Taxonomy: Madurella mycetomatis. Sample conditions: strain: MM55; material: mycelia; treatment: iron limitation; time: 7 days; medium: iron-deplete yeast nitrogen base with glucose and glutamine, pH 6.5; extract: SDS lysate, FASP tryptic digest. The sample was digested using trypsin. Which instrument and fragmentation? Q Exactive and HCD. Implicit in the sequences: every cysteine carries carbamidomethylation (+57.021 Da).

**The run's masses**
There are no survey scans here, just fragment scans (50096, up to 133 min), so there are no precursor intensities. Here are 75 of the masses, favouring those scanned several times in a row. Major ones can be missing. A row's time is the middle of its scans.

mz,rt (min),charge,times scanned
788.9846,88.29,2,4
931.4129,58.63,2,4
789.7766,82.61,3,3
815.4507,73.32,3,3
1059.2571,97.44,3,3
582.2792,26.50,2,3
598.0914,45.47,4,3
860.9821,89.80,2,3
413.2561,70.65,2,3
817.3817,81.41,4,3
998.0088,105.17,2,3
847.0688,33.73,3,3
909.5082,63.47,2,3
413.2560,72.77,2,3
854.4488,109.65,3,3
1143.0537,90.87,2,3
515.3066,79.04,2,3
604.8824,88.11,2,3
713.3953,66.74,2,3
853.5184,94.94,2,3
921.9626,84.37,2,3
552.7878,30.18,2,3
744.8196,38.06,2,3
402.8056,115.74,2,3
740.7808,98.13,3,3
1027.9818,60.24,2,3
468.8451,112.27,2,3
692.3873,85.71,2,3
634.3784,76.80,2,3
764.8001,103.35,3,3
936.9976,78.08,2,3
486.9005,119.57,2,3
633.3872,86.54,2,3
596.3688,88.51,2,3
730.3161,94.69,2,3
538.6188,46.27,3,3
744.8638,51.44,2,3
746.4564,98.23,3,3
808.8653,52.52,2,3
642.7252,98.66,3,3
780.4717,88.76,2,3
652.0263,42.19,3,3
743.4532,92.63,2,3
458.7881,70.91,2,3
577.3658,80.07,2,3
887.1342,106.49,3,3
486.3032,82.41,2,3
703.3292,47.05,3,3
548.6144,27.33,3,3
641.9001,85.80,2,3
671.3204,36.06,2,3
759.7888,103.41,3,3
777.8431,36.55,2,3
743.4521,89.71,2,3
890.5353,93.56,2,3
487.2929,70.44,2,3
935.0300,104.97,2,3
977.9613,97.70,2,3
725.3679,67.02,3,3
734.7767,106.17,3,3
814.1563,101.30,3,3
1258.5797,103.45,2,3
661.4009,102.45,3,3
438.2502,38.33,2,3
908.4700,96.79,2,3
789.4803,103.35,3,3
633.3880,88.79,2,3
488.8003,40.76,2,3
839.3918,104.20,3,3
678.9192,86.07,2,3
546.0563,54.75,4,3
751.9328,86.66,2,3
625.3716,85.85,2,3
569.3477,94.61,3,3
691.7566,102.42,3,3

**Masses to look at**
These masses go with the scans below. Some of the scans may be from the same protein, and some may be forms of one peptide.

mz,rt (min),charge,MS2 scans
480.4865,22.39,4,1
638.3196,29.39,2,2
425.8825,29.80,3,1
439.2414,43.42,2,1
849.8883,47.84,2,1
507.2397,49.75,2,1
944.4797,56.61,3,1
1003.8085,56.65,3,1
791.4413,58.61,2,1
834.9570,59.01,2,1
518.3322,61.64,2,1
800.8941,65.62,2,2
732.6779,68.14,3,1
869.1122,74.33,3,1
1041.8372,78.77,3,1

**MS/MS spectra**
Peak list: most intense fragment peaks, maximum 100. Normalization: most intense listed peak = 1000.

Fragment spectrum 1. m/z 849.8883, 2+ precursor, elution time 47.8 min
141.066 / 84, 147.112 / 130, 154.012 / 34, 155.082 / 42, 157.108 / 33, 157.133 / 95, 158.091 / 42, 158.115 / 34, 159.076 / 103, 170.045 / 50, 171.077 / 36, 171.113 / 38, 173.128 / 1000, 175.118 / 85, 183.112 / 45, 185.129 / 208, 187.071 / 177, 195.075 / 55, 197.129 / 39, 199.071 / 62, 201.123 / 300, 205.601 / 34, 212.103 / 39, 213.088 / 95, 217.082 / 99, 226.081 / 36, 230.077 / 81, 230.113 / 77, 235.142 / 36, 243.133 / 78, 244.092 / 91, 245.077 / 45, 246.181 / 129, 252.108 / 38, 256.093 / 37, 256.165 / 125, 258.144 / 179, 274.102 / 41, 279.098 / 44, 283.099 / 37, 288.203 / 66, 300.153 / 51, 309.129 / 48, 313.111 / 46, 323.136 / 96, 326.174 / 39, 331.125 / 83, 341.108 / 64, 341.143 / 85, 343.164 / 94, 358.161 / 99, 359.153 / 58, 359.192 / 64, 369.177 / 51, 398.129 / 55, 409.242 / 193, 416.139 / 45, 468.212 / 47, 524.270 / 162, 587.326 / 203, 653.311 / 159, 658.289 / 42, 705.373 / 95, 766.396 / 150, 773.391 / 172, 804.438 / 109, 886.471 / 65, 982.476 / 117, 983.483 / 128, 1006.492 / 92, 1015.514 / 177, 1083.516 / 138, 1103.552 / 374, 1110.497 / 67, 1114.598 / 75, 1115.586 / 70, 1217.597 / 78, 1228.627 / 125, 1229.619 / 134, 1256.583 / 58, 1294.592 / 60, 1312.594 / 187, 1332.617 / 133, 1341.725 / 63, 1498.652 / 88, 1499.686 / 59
Suggested sequence: SLGEGGDTSELEDYVK [very high, 99%]
Fragment assignments: y(1) at 147.11 | y(2) at 246.18 | y(3) at 409.24 | y(4) at 524.27 | y(5) at 653.31 | y(6) at 766.40 | y(8) at 982.48 | y(9) at 1083.52 | y(12) at 1312.59 | y(14) at 1498.65 | b(2) at 201.12 | b(3) at 258.14 | b(2)-H2O at 183.11 | b(4)-H2O at 369.18 | a(2) at 173.13 | GEG-H2O internal at 226.08 | GGD internal at 230.08 | GEG internal at 244.09 | GDT-H2O internal at 256.09 | GDT internal at 274.10 | LGE internal at 300.15 | GGDT internal at 331.13 | LED internal at 358.16 | y(8) M+1 at 983.48

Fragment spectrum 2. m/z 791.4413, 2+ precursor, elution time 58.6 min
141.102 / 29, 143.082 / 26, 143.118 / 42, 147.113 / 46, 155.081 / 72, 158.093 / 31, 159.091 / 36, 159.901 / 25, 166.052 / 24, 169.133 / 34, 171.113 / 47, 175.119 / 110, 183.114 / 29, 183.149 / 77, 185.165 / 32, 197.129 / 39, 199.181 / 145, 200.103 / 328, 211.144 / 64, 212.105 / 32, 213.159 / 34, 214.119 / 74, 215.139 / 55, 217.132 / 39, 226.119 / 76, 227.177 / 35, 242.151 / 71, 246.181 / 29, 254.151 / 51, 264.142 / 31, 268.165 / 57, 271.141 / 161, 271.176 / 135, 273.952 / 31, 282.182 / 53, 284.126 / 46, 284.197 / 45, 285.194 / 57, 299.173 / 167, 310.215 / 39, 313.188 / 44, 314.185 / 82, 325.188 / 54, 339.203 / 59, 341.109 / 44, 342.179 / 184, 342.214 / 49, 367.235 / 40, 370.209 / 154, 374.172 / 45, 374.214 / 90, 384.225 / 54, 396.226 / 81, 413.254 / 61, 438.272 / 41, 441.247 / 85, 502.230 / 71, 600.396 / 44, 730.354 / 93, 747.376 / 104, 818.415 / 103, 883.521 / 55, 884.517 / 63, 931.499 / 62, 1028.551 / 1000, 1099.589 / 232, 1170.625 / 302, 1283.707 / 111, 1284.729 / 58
Suggested sequence: GAAVIAAPIAPFEQAR [very high, 99%]
Fragment assignments: y(1) at 175.12 | y(3) at 374.21 | y(6) at 747.38 | y(7) at 818.42 | y(8) at 931.50 | y(9) at 1028.55 | y(10) at 1099.59 | y(11) at 1170.63 | y(12) at 1283.71 | b(3) at 200.10 | b(4) at 299.17 | y(1)-NH3 at 158.09 | y(6)-NH3 at 730.35 | a(4) at 271.18 | AA internal at 143.08 | AV-CO internal at 143.12 | AV internal at 171.11 | PI-CO internal at 183.15 | VI-CO internal at 185.17 | PI internal at 211.14 | VI internal at 213.16 | AAV internal at 242.15 | API internal at 282.18 | AVI internal at 284.20 | PFE internal at 374.17 | PFEQ internal at 502.23

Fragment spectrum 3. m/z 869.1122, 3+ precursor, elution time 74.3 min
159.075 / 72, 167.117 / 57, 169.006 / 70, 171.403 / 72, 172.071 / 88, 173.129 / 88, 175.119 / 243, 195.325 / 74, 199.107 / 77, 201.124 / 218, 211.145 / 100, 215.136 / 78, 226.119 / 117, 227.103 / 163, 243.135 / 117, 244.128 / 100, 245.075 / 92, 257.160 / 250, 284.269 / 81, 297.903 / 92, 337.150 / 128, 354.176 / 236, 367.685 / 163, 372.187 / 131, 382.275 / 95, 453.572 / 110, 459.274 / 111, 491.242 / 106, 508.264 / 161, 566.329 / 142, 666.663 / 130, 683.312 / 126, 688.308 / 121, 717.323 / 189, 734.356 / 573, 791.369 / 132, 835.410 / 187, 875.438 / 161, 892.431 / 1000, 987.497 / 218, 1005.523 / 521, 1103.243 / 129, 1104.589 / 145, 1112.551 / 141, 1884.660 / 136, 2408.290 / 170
Suggested sequence: GGGLSIVVDKTEDETVLGTPEFWR [high, 90%]
Fragment assignments: y(1) at 175.12 | y(3) at 508.26 | y(5) at 734.36 | y(5) 2+ at 367.69 | y(6) at 835.41 | y(7) at 892.43 | y(8) at 1005.52 | y(9) at 1104.59 | b(3) at 172.07 | b(5) at 372.19 | y(3)-NH3 at 491.24 | y(8)-H2O at 987.50 | b(5)-H2O at 354.18 | b(7)-H2O at 566.33 | GT internal at 159.08 | LS-CO internal at 173.13 | TP internal at 199.11 | LS internal at 201.12 | PE internal at 227.10 | DK internal at 244.13 | ED internal at 245.08

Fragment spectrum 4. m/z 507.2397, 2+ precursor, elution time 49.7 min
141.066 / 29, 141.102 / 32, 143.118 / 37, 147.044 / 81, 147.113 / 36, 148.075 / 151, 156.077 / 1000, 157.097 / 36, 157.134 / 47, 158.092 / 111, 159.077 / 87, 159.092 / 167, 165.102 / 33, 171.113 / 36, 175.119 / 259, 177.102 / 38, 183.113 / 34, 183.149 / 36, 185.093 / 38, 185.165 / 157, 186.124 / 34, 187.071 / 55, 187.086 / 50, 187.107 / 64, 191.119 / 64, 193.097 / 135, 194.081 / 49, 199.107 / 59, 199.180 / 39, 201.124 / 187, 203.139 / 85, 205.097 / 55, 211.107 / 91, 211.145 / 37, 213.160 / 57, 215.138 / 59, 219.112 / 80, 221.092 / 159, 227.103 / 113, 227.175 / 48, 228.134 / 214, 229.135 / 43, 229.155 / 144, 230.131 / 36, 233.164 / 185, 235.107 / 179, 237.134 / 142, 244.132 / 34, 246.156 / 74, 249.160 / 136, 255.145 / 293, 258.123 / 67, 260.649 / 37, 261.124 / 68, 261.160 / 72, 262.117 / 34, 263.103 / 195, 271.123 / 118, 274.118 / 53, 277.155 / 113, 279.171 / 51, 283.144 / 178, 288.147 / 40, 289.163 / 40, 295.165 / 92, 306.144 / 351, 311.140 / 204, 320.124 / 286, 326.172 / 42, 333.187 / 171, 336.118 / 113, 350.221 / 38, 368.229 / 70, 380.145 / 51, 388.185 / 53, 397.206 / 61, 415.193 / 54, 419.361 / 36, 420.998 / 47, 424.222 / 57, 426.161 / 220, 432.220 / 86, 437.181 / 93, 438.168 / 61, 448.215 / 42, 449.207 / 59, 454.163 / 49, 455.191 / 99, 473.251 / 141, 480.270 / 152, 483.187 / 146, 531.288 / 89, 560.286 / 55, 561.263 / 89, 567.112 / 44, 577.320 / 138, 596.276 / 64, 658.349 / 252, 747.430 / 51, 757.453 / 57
Suggested sequence: YGDFYLVH [very high, 98%]
Fragment assignments: y(1) at 156.08 | y(2) at 255.15 | y(3) at 368.23 | y(4) at 531.29 | b(2) at 221.09 | b(3) at 336.12 | b(4) at 483.19 | y(2)-H2O at 237.13 | y(3)-H2O at 350.22 | a(2) at 193.10 | a(4) at 455.19 | GDF internal at 320.12 | FYL internal at 424.22

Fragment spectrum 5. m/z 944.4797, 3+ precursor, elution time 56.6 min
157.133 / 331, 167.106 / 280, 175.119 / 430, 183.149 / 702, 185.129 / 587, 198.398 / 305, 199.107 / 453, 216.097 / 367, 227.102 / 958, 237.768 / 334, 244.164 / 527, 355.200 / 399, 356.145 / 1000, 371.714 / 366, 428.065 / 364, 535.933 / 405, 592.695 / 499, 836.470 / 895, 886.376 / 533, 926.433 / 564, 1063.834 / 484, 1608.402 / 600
Suggested sequence: unidentified

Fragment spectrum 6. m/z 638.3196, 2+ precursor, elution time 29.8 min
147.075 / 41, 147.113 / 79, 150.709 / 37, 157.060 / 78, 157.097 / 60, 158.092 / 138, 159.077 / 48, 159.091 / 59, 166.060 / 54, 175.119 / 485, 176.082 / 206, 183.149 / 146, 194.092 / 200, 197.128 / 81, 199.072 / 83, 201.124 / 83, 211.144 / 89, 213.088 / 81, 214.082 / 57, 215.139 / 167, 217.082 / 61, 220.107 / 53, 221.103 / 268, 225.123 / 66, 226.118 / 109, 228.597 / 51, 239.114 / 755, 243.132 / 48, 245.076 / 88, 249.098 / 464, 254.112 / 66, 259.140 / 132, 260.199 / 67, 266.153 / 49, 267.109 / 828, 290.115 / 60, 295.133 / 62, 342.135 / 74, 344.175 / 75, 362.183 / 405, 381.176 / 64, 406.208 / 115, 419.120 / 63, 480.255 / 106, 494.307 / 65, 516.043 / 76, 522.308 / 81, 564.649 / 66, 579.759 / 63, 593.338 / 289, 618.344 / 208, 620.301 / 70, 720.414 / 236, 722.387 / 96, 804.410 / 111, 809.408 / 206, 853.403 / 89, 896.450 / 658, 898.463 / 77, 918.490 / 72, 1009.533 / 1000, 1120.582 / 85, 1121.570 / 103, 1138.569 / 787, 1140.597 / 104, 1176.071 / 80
Suggested sequence: HELSSELGFTR [very high, 99%]
Fragment assignments: y(1) at 175.12 | y(4) at 480.26 | y(5) at 593.34 | y(6) at 722.39 | y(7) at 809.41 | y(8) at 896.45 | y(9) at 1009.53 | y(10) at 1138.57 | b(2) at 267.11 | b(8) at 853.40 | y(1)-NH3 at 158.09 | y(2)-NH3 at 259.14 | y(3)-NH3 at 406.21 | b(2)-H2O at 249.10 | b(3)-H2O at 362.18 | a(2) at 239.11 | SE-H2O internal at 199.07 | LS internal at 201.12 | EL-CO internal at 215.14 | SE internal at 217.08 | EL-H2O internal at 225.12 | EL internal at 243.13

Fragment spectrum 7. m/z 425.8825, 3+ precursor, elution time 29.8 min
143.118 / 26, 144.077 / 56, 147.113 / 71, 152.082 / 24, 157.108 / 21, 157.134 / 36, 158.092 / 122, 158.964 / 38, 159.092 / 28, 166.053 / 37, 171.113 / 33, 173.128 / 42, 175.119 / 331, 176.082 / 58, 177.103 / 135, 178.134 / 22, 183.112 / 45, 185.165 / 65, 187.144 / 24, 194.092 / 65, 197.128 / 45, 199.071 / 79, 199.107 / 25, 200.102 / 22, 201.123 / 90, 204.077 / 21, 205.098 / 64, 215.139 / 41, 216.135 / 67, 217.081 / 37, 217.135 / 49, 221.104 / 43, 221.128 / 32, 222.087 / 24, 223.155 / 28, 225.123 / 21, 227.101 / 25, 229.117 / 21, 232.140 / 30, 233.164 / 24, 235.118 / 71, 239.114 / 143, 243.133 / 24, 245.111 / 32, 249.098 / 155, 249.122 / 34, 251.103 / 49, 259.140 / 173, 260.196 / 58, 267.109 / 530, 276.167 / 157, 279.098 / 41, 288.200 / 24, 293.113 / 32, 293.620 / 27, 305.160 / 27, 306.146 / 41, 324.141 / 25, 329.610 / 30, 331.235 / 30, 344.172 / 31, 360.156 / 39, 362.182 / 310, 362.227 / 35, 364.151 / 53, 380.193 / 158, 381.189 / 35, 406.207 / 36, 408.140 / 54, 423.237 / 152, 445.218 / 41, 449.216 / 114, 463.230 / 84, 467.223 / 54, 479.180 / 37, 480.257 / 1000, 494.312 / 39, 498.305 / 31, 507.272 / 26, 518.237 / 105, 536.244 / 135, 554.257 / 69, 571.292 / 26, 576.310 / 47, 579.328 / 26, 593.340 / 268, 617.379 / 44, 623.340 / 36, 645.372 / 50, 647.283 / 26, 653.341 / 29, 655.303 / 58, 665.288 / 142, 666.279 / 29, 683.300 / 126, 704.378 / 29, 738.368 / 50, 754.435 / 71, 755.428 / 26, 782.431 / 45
Same neutral mass as scan 6, at another charge and at about the same time. The peaks in common include that scan's b(2), y(1), y(4) and y(5).
Suggested sequence: HELSSELGFTR [very high, 99%]
Fragment assignments: y(1) at 175.12 | y(2) at 276.17 | y(3) at 423.24 | y(4) at 480.26 | y(5) at 593.34 | b(2) at 267.11 | b(3) at 380.19 | b(4) at 467.22 | b(5) at 554.26 | b(6) at 683.30 | y(1)-H2O at 157.11 | y(1)-NH3 at 158.09 | y(2)-NH3 at 259.14 | y(3)-NH3 at 406.21 | y(4)-NH3 at 463.23 | y(5)-NH3 at 576.31 | y(6)-H2O at 704.38 | b(2)-H2O at 249.10 | b(3)-H2O at 362.18 | b(4)-H2O at 449.22 | b(5)-H2O at 536.24 | b(6)-H2O at 665.29 | a(2) at 239.11 | a(6) at 655.30 | LG-CO internal at 143.12 | LG internal at 171.11 | LS-CO internal at 173.13 | GF-CO internal at 177.10 | LS-H2O internal at 183.11 | SE-H2O internal at 199.07 | LS internal at 201.12 | GF internal at 205.10 | EL-CO internal at 215.14 | SE internal at 217.08 | FT-CO internal at 221.13 | EL-H2O internal at 225.12 | EL internal at 243.13 | FT internal at 249.12 | GFT internal at 306.15

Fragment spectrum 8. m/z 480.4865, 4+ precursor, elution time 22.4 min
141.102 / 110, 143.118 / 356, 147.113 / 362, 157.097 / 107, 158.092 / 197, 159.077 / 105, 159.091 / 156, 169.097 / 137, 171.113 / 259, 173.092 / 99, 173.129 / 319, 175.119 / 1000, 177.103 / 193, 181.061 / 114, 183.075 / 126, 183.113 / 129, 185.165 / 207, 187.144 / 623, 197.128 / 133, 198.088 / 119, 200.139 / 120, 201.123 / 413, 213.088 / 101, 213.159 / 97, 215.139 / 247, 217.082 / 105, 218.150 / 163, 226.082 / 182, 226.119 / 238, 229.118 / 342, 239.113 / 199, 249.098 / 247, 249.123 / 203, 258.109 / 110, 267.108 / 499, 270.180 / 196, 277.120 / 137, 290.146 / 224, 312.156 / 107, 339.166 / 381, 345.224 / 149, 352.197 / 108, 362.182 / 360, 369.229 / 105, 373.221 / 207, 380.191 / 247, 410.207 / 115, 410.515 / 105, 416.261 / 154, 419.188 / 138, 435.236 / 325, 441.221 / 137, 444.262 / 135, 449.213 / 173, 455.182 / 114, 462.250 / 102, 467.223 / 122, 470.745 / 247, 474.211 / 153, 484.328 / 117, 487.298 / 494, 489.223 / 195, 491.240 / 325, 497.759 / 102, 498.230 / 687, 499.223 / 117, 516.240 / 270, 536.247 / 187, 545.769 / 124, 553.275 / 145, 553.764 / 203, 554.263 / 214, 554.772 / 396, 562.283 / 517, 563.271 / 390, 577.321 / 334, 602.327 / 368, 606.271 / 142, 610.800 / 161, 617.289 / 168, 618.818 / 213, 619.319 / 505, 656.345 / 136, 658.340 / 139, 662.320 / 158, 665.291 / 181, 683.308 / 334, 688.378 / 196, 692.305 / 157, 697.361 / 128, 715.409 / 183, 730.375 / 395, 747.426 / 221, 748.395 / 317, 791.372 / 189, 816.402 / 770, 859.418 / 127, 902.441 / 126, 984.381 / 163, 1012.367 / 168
Against scan 7, this peptide measures about 643.29 Da heavier. The peaks in common include that scan's b(2), b(3), b(4), b(5) and b(6).
Suggested sequence: HELSSELGFTREDRDK [very high, 99%]
Fragment assignments: y(1) at 147.11 | y(5) at 662.32 | y(9) 2+ at 562.28 | y(10) 2+ at 618.82 | b(2) at 267.11 | b(3) at 380.19 | b(4) at 467.22 | b(5) at 554.26 | b(6) at 683.31 | b(14) 3+ at 553.28 | y(4)-NH3 at 516.24 | y(7)-NH3 at 902.44 | y(9)-NH3 2+ at 553.76 | b(2)-H2O at 249.10 | b(3)-H2O at 362.18 | b(4)-H2O at 449.21 | b(5)-H2O at 536.25 | b(6)-H2O at 665.29 | a(2) at 239.11 | a(3) at 352.20 | GFTR internal at 462.25

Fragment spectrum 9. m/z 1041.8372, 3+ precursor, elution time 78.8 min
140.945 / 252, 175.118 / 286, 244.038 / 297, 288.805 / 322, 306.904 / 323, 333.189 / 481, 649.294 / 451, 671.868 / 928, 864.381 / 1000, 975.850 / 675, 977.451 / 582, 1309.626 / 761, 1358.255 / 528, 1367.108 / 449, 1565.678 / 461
Suggested sequence: SAGEQGSPAAVGVGSSSISALGQFLGASSNDTGR with an M+1 precursor [low, 60%]
Fragment assignments: y(1) at 175.12 | y(3) at 333.19 | y(6) at 649.29 | y(9) at 864.38 | y(10) at 977.45 | y(13) at 1309.63

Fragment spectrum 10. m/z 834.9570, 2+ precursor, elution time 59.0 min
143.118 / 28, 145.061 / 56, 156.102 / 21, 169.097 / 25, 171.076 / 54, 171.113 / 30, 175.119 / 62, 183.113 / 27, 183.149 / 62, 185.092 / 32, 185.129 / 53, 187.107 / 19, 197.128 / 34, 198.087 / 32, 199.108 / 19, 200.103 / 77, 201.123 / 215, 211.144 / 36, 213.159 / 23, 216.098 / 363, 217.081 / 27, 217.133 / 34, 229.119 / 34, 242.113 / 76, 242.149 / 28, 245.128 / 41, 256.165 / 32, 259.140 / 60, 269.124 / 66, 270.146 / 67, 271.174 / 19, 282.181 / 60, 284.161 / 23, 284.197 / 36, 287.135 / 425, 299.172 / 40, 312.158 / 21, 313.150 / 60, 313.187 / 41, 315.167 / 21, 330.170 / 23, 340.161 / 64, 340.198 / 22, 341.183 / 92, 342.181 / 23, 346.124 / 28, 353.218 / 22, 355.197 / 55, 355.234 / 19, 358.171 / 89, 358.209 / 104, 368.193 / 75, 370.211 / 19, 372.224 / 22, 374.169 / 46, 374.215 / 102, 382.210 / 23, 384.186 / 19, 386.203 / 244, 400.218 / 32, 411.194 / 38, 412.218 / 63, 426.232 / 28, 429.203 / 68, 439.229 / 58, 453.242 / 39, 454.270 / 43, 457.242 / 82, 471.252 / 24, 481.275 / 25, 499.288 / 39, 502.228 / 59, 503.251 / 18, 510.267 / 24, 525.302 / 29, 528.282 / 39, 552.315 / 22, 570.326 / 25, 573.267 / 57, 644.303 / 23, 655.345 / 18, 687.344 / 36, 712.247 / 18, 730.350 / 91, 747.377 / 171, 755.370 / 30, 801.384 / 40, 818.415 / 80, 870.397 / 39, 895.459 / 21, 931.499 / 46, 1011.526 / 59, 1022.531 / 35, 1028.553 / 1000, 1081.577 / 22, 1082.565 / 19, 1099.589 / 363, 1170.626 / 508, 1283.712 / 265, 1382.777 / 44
Against scan 2, this peptide measures about 87.03 Da heavier. The peaks in common include that scan's y(3), y(6), y(7), y(8), y(9), y(10), y(11) and y(12). Moved by the same mass: that scan's b(3) to 287.14 (b(4) here), b(4) to 386.20 (b(5) here).
Suggested sequence: SGAAVIAAPIAPFEQAR [very high, 99%]
Fragment assignments: y(1) at 175.12 | y(3) at 374.22 | y(6) at 747.38 | y(7) at 818.42 | y(8) at 931.50 | y(9) at 1028.55 | y(10) at 1099.59 | y(11) at 1170.63 | y(12) at 1283.71 | y(13) at 1382.78 | b(2) at 145.06 | b(3) at 216.10 | b(4) at 287.14 | b(5) at 386.20 | b(6) at 499.29 | b(7) at 570.33 | y(6)-NH3 at 730.35 | y(7)-NH3 at 801.38 | y(9)-NH3 at 1011.53 | y(10)-H2O at 1081.58 | y(10)-NH3 at 1082.57 | b(3)-H2O at 198.09 | b(4)-H2O at 269.12 | b(5)-H2O at 368.19 | b(6)-H2O at 481.28 | b(7)-H2O at 552.32 | a(4) at 259.14 | a(5) at 358.21 | AV-CO internal at 143.12 | AP internal at 169.10 | AV internal at 171.11 | PI-CO internal at 183.15 | IA internal at 185.13 | QA internal at 200.10 | PI internal at 211.14 | VI internal at 213.16 | PF-CO internal at 217.13 | AAV internal at 242.15 | PF internal at 245.13 | IAA internal at 256.17 | API internal at 282.18 | AVI internal at 284.20 | GAAV internal at 299.17 | IAAP internal at 353.22 | AAVI internal at 355.23 | PFE internal at 374.17 | PFEQ internal at 502.23 | PFEQA internal at 573.27 | PIAPFE internal at 655.35

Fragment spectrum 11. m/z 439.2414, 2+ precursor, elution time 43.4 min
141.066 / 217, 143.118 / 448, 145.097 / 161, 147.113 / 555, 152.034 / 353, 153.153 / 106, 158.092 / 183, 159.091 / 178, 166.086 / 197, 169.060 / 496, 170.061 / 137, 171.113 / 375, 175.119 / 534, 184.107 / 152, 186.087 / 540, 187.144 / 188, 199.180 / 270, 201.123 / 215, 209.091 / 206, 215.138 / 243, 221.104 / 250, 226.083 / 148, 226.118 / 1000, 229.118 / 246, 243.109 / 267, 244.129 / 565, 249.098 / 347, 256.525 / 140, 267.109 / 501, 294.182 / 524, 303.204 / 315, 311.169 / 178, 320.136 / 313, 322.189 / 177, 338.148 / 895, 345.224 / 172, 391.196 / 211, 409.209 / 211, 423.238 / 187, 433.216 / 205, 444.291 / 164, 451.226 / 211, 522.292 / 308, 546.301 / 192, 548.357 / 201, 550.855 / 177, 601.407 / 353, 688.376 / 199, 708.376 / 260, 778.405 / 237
Suggested sequence: GQGLLDKF [very high, 99%]
Fragment assignments: y(1) at 166.09 | y(2) at 294.18 | y(3) at 409.21 | y(4) at 522.29 | b(2) at 186.09 | b(3) at 243.11 | y(3)-H2O at 391.20 | b(2)-NH3 at 169.06 | b(3)-NH3 at 226.08 | a(2) at 158.09

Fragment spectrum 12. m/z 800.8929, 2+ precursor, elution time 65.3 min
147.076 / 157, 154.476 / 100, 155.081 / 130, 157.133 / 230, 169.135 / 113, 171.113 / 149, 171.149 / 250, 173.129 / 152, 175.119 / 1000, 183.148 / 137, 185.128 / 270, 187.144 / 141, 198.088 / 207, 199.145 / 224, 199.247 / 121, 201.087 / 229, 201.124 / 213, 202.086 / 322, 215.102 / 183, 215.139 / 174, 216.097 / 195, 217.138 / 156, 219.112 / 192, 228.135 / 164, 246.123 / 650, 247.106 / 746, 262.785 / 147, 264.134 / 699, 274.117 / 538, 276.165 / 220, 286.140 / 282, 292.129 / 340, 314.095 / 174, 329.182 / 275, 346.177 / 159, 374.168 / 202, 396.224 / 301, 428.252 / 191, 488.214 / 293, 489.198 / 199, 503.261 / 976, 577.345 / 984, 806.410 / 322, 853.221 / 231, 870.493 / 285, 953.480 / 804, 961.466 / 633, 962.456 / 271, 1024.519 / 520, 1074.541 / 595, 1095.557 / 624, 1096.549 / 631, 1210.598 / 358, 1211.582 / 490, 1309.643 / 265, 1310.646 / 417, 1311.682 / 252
Suggested sequence: QYVDAAFNDFAAIR [very high, 99%]
Fragment assignments: y(1) at 175.12 | y(5) at 577.35 | y(7) at 806.41 | y(8) at 953.48 | y(9) at 1024.52 | y(10) at 1095.56 | y(11) at 1210.60 | y(12) at 1309.64 | b(2) at 292.13 | b(2)-H2O at 274.12 | b(3)-NH3 at 374.17 | b(4)-H2O at 488.21 | b(4)-NH3 at 489.20 | a(2) at 264.13 | VDA internal at 286.14 | y(12) M+1 at 1310.65

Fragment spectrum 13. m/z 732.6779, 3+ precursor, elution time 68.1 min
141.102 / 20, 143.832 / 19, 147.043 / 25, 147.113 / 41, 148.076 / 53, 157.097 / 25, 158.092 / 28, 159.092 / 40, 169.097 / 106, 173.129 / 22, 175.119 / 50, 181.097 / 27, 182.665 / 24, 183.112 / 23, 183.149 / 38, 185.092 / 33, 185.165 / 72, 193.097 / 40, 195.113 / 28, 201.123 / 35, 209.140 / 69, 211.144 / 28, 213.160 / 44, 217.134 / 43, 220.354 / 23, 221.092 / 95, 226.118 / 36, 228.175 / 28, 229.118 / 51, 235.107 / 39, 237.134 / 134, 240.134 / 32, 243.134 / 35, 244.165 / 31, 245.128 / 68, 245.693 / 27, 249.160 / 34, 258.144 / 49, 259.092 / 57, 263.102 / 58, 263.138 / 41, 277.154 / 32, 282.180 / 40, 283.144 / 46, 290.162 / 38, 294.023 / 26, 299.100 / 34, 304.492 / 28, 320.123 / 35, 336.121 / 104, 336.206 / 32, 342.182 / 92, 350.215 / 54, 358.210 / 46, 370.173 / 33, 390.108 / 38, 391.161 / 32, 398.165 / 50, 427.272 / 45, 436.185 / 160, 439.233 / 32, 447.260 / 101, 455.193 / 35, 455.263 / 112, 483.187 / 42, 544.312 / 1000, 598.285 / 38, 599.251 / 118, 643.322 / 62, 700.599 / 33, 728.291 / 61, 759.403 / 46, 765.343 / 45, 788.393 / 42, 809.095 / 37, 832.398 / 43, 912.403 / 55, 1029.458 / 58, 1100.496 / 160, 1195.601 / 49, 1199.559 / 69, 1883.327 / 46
Suggested sequence: YGDFYLVHVATSLEYCEK with an M+2 precursor [very high, 99%]
Fragment assignments: y(1) at 147.11 | y(3) at 436.19 | y(4) at 599.25 | y(5) at 728.29 | y(8) at 1029.46 | y(9) at 1100.50 | y(10) at 1199.56 | b(2) at 221.09 | b(3) at 336.12 | b(4) at 483.19 | y(2)-H2O at 258.14 | a(2) at 193.10 | a(4) at 455.19

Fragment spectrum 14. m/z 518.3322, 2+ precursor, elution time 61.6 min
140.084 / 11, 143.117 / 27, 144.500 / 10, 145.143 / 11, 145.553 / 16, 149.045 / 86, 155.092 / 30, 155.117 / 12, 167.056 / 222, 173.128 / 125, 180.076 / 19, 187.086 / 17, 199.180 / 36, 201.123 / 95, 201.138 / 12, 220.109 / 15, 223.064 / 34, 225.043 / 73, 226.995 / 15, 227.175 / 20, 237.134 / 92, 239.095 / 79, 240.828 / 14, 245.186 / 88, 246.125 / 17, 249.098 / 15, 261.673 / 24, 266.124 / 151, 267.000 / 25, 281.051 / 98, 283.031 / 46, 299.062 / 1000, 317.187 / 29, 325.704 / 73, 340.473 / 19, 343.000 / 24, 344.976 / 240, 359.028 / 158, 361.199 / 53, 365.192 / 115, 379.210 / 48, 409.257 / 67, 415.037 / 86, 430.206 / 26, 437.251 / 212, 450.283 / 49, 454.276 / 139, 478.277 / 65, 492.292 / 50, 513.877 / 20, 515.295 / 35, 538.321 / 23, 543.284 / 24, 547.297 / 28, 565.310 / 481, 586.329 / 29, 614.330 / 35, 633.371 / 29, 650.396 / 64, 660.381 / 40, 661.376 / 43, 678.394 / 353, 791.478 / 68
Suggested sequence: SIVHQIILL [very high, 98%]
Fragment assignments: y(2) at 245.19 | b(2) at 201.12 | b(4) at 437.25 | b(5) at 565.31 | b(6) at 678.39 | b(7) at 791.48 | y(2)-H2O at 227.18 | b(5)-H2O at 547.30 | b(6)-H2O at 660.38 | a(2) at 173.13 | a(4) at 409.26 | a(6) at 650.40 | VHQ internal at 365.19 | HQI internal at 379.21 | IVHQ internal at 478.28 | HQII internal at 492.29

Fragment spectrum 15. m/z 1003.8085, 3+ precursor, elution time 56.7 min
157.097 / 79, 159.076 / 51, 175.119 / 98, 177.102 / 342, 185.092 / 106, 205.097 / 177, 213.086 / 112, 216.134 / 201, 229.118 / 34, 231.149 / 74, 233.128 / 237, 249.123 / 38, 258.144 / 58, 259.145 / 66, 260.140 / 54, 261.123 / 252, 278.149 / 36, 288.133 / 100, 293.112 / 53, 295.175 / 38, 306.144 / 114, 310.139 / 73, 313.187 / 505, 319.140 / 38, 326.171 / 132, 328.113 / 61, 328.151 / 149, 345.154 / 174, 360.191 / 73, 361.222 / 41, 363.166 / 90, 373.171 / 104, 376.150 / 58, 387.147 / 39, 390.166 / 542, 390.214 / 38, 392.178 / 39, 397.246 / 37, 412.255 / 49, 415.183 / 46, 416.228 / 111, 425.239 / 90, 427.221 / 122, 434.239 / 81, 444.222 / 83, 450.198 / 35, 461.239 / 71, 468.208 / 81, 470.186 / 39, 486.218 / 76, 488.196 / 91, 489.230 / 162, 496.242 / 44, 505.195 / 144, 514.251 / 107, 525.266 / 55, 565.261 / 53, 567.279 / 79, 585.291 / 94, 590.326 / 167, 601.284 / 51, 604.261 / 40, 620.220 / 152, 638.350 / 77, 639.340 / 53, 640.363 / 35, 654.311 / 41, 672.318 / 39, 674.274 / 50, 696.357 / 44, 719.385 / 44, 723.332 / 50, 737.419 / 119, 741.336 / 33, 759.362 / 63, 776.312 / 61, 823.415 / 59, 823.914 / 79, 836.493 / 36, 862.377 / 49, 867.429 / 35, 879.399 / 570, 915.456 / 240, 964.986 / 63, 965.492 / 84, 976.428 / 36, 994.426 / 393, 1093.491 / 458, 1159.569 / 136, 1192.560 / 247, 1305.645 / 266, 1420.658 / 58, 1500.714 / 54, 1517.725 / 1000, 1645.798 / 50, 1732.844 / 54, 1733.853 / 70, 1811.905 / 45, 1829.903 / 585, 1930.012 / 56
Suggested sequence: GFTGVDDPYEVPSKPDLVVDCETQSVR [very high, 99%]
Fragment assignments: y(1) at 175.12 | y(3) at 361.22 | y(5) at 590.33 | y(6) 2+ at 360.19 | y(7) at 879.40 | y(8) at 994.43 | y(9) at 1093.49 | y(10) at 1192.56 | y(11) at 1305.65 | y(13) at 1517.73 | y(13) 2+ at 759.36 | y(14) 2+ at 823.42 | y(15) at 1732.84 | y(16) at 1829.90 | y(16) 2+ at 915.46 | y(17) 2+ at 964.99 | y(20) 2+ at 1159.57 | b(2) at 205.10 | b(3) at 306.14 | b(4) at 363.17 | y(7)-NH3 at 862.38 | y(16)-H2O at 1811.91 | b(3)-H2O at 288.13 | b(4)-H2O at 345.15 | b(5)-H2O at 444.22 | b(7)-H2O at 674.27 | a(2) at 177.10 | a(3) at 278.15 | GV internal at 157.10 | TG internal at 159.08 | PS internal at 185.09 | DP internal at 213.09 | SK internal at 216.13 | EV internal at 229.12 | PY-CO internal at 233.13 | FT internal at 249.12 | TGV internal at 258.14 | PY internal at 261.12 | YE internal at 293.11 | PSK-H2O internal at 295.18 | PSK internal at 313.19 | EVP internal at 326.17 | DDP internal at 328.11 | TGVD internal at 373.17 | DPY internal at 376.15 | GVDD internal at 387.15 | PYE internal at 390.17 | YEV internal at 392.18 | VPSK internal at 412.26 | PDLV internal at 425.24 | PYEV internal at 489.23 | DPYE internal at 505.20 | PSKPD internal at 525.27 | PSKPDL internal at 638.35 | y(14) 2+ M+1 at 823.91 | y(17) 2+ M+1 at 965.49 | y(15) M+1 at 1733.85

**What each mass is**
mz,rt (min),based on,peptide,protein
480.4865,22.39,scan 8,HELSSELGFTREDRDK,MET3
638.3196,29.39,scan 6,HELSSELGFTR,MET3
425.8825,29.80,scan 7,HELSSELGFTR,MET3
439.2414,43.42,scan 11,GQGLLDKF,MET3
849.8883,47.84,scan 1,SLGEGGDTSELEDYVK,Uncharacterized protein (A0A175WDT8)
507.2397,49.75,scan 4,YGDFYLVH,MET3
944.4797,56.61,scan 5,unassigned,-
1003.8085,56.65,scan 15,GFTGVDDPYEVPSKPDLVVDCETQSVR,MET3
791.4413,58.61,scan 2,GAAVIAAPIAPFEQAR,MET3
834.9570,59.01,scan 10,SGAAVIAAPIAPFEQAR,MET3
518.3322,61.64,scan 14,SIVHQIILL,MET3
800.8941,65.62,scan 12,QYVDAAFNDFAAIR,Uncharacterized protein (A0A175WDT8)
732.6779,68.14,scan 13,YGDFYLVHVATSLEYCEK with an M+2 precursor,MET3
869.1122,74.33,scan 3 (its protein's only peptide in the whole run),GGGLSIVVDKTEDETVLGTPEFWR,Mannosyltransferase (A0A175WDR7) (rests on one peptide)
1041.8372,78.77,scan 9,SAGEQGSPAAVGVGSSSISALGQFLGASSNDTGR with an M+1 precursor (uncertain),"Uncharacterized protein (A0A175WDT8), if the peptide is right"

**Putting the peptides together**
- Scans 1 and 12: 2 peptides of Uncharacterized protein (MMYC01_201818, A0A175WDT8). These scans cover residues 125-138 and 311-326 of its 425 residues. Scan 9 may belong here too.
- Scans 2, 4, 6, 7, 8, 10, 11, 13, 14 and 15: 9 peptides of Sulfate adenylyltransferase (MET3, A0A175WGJ7). These scans cover residues 438-453, 468-484, 494-511, 528-563 and 566-573 of its 573 residues.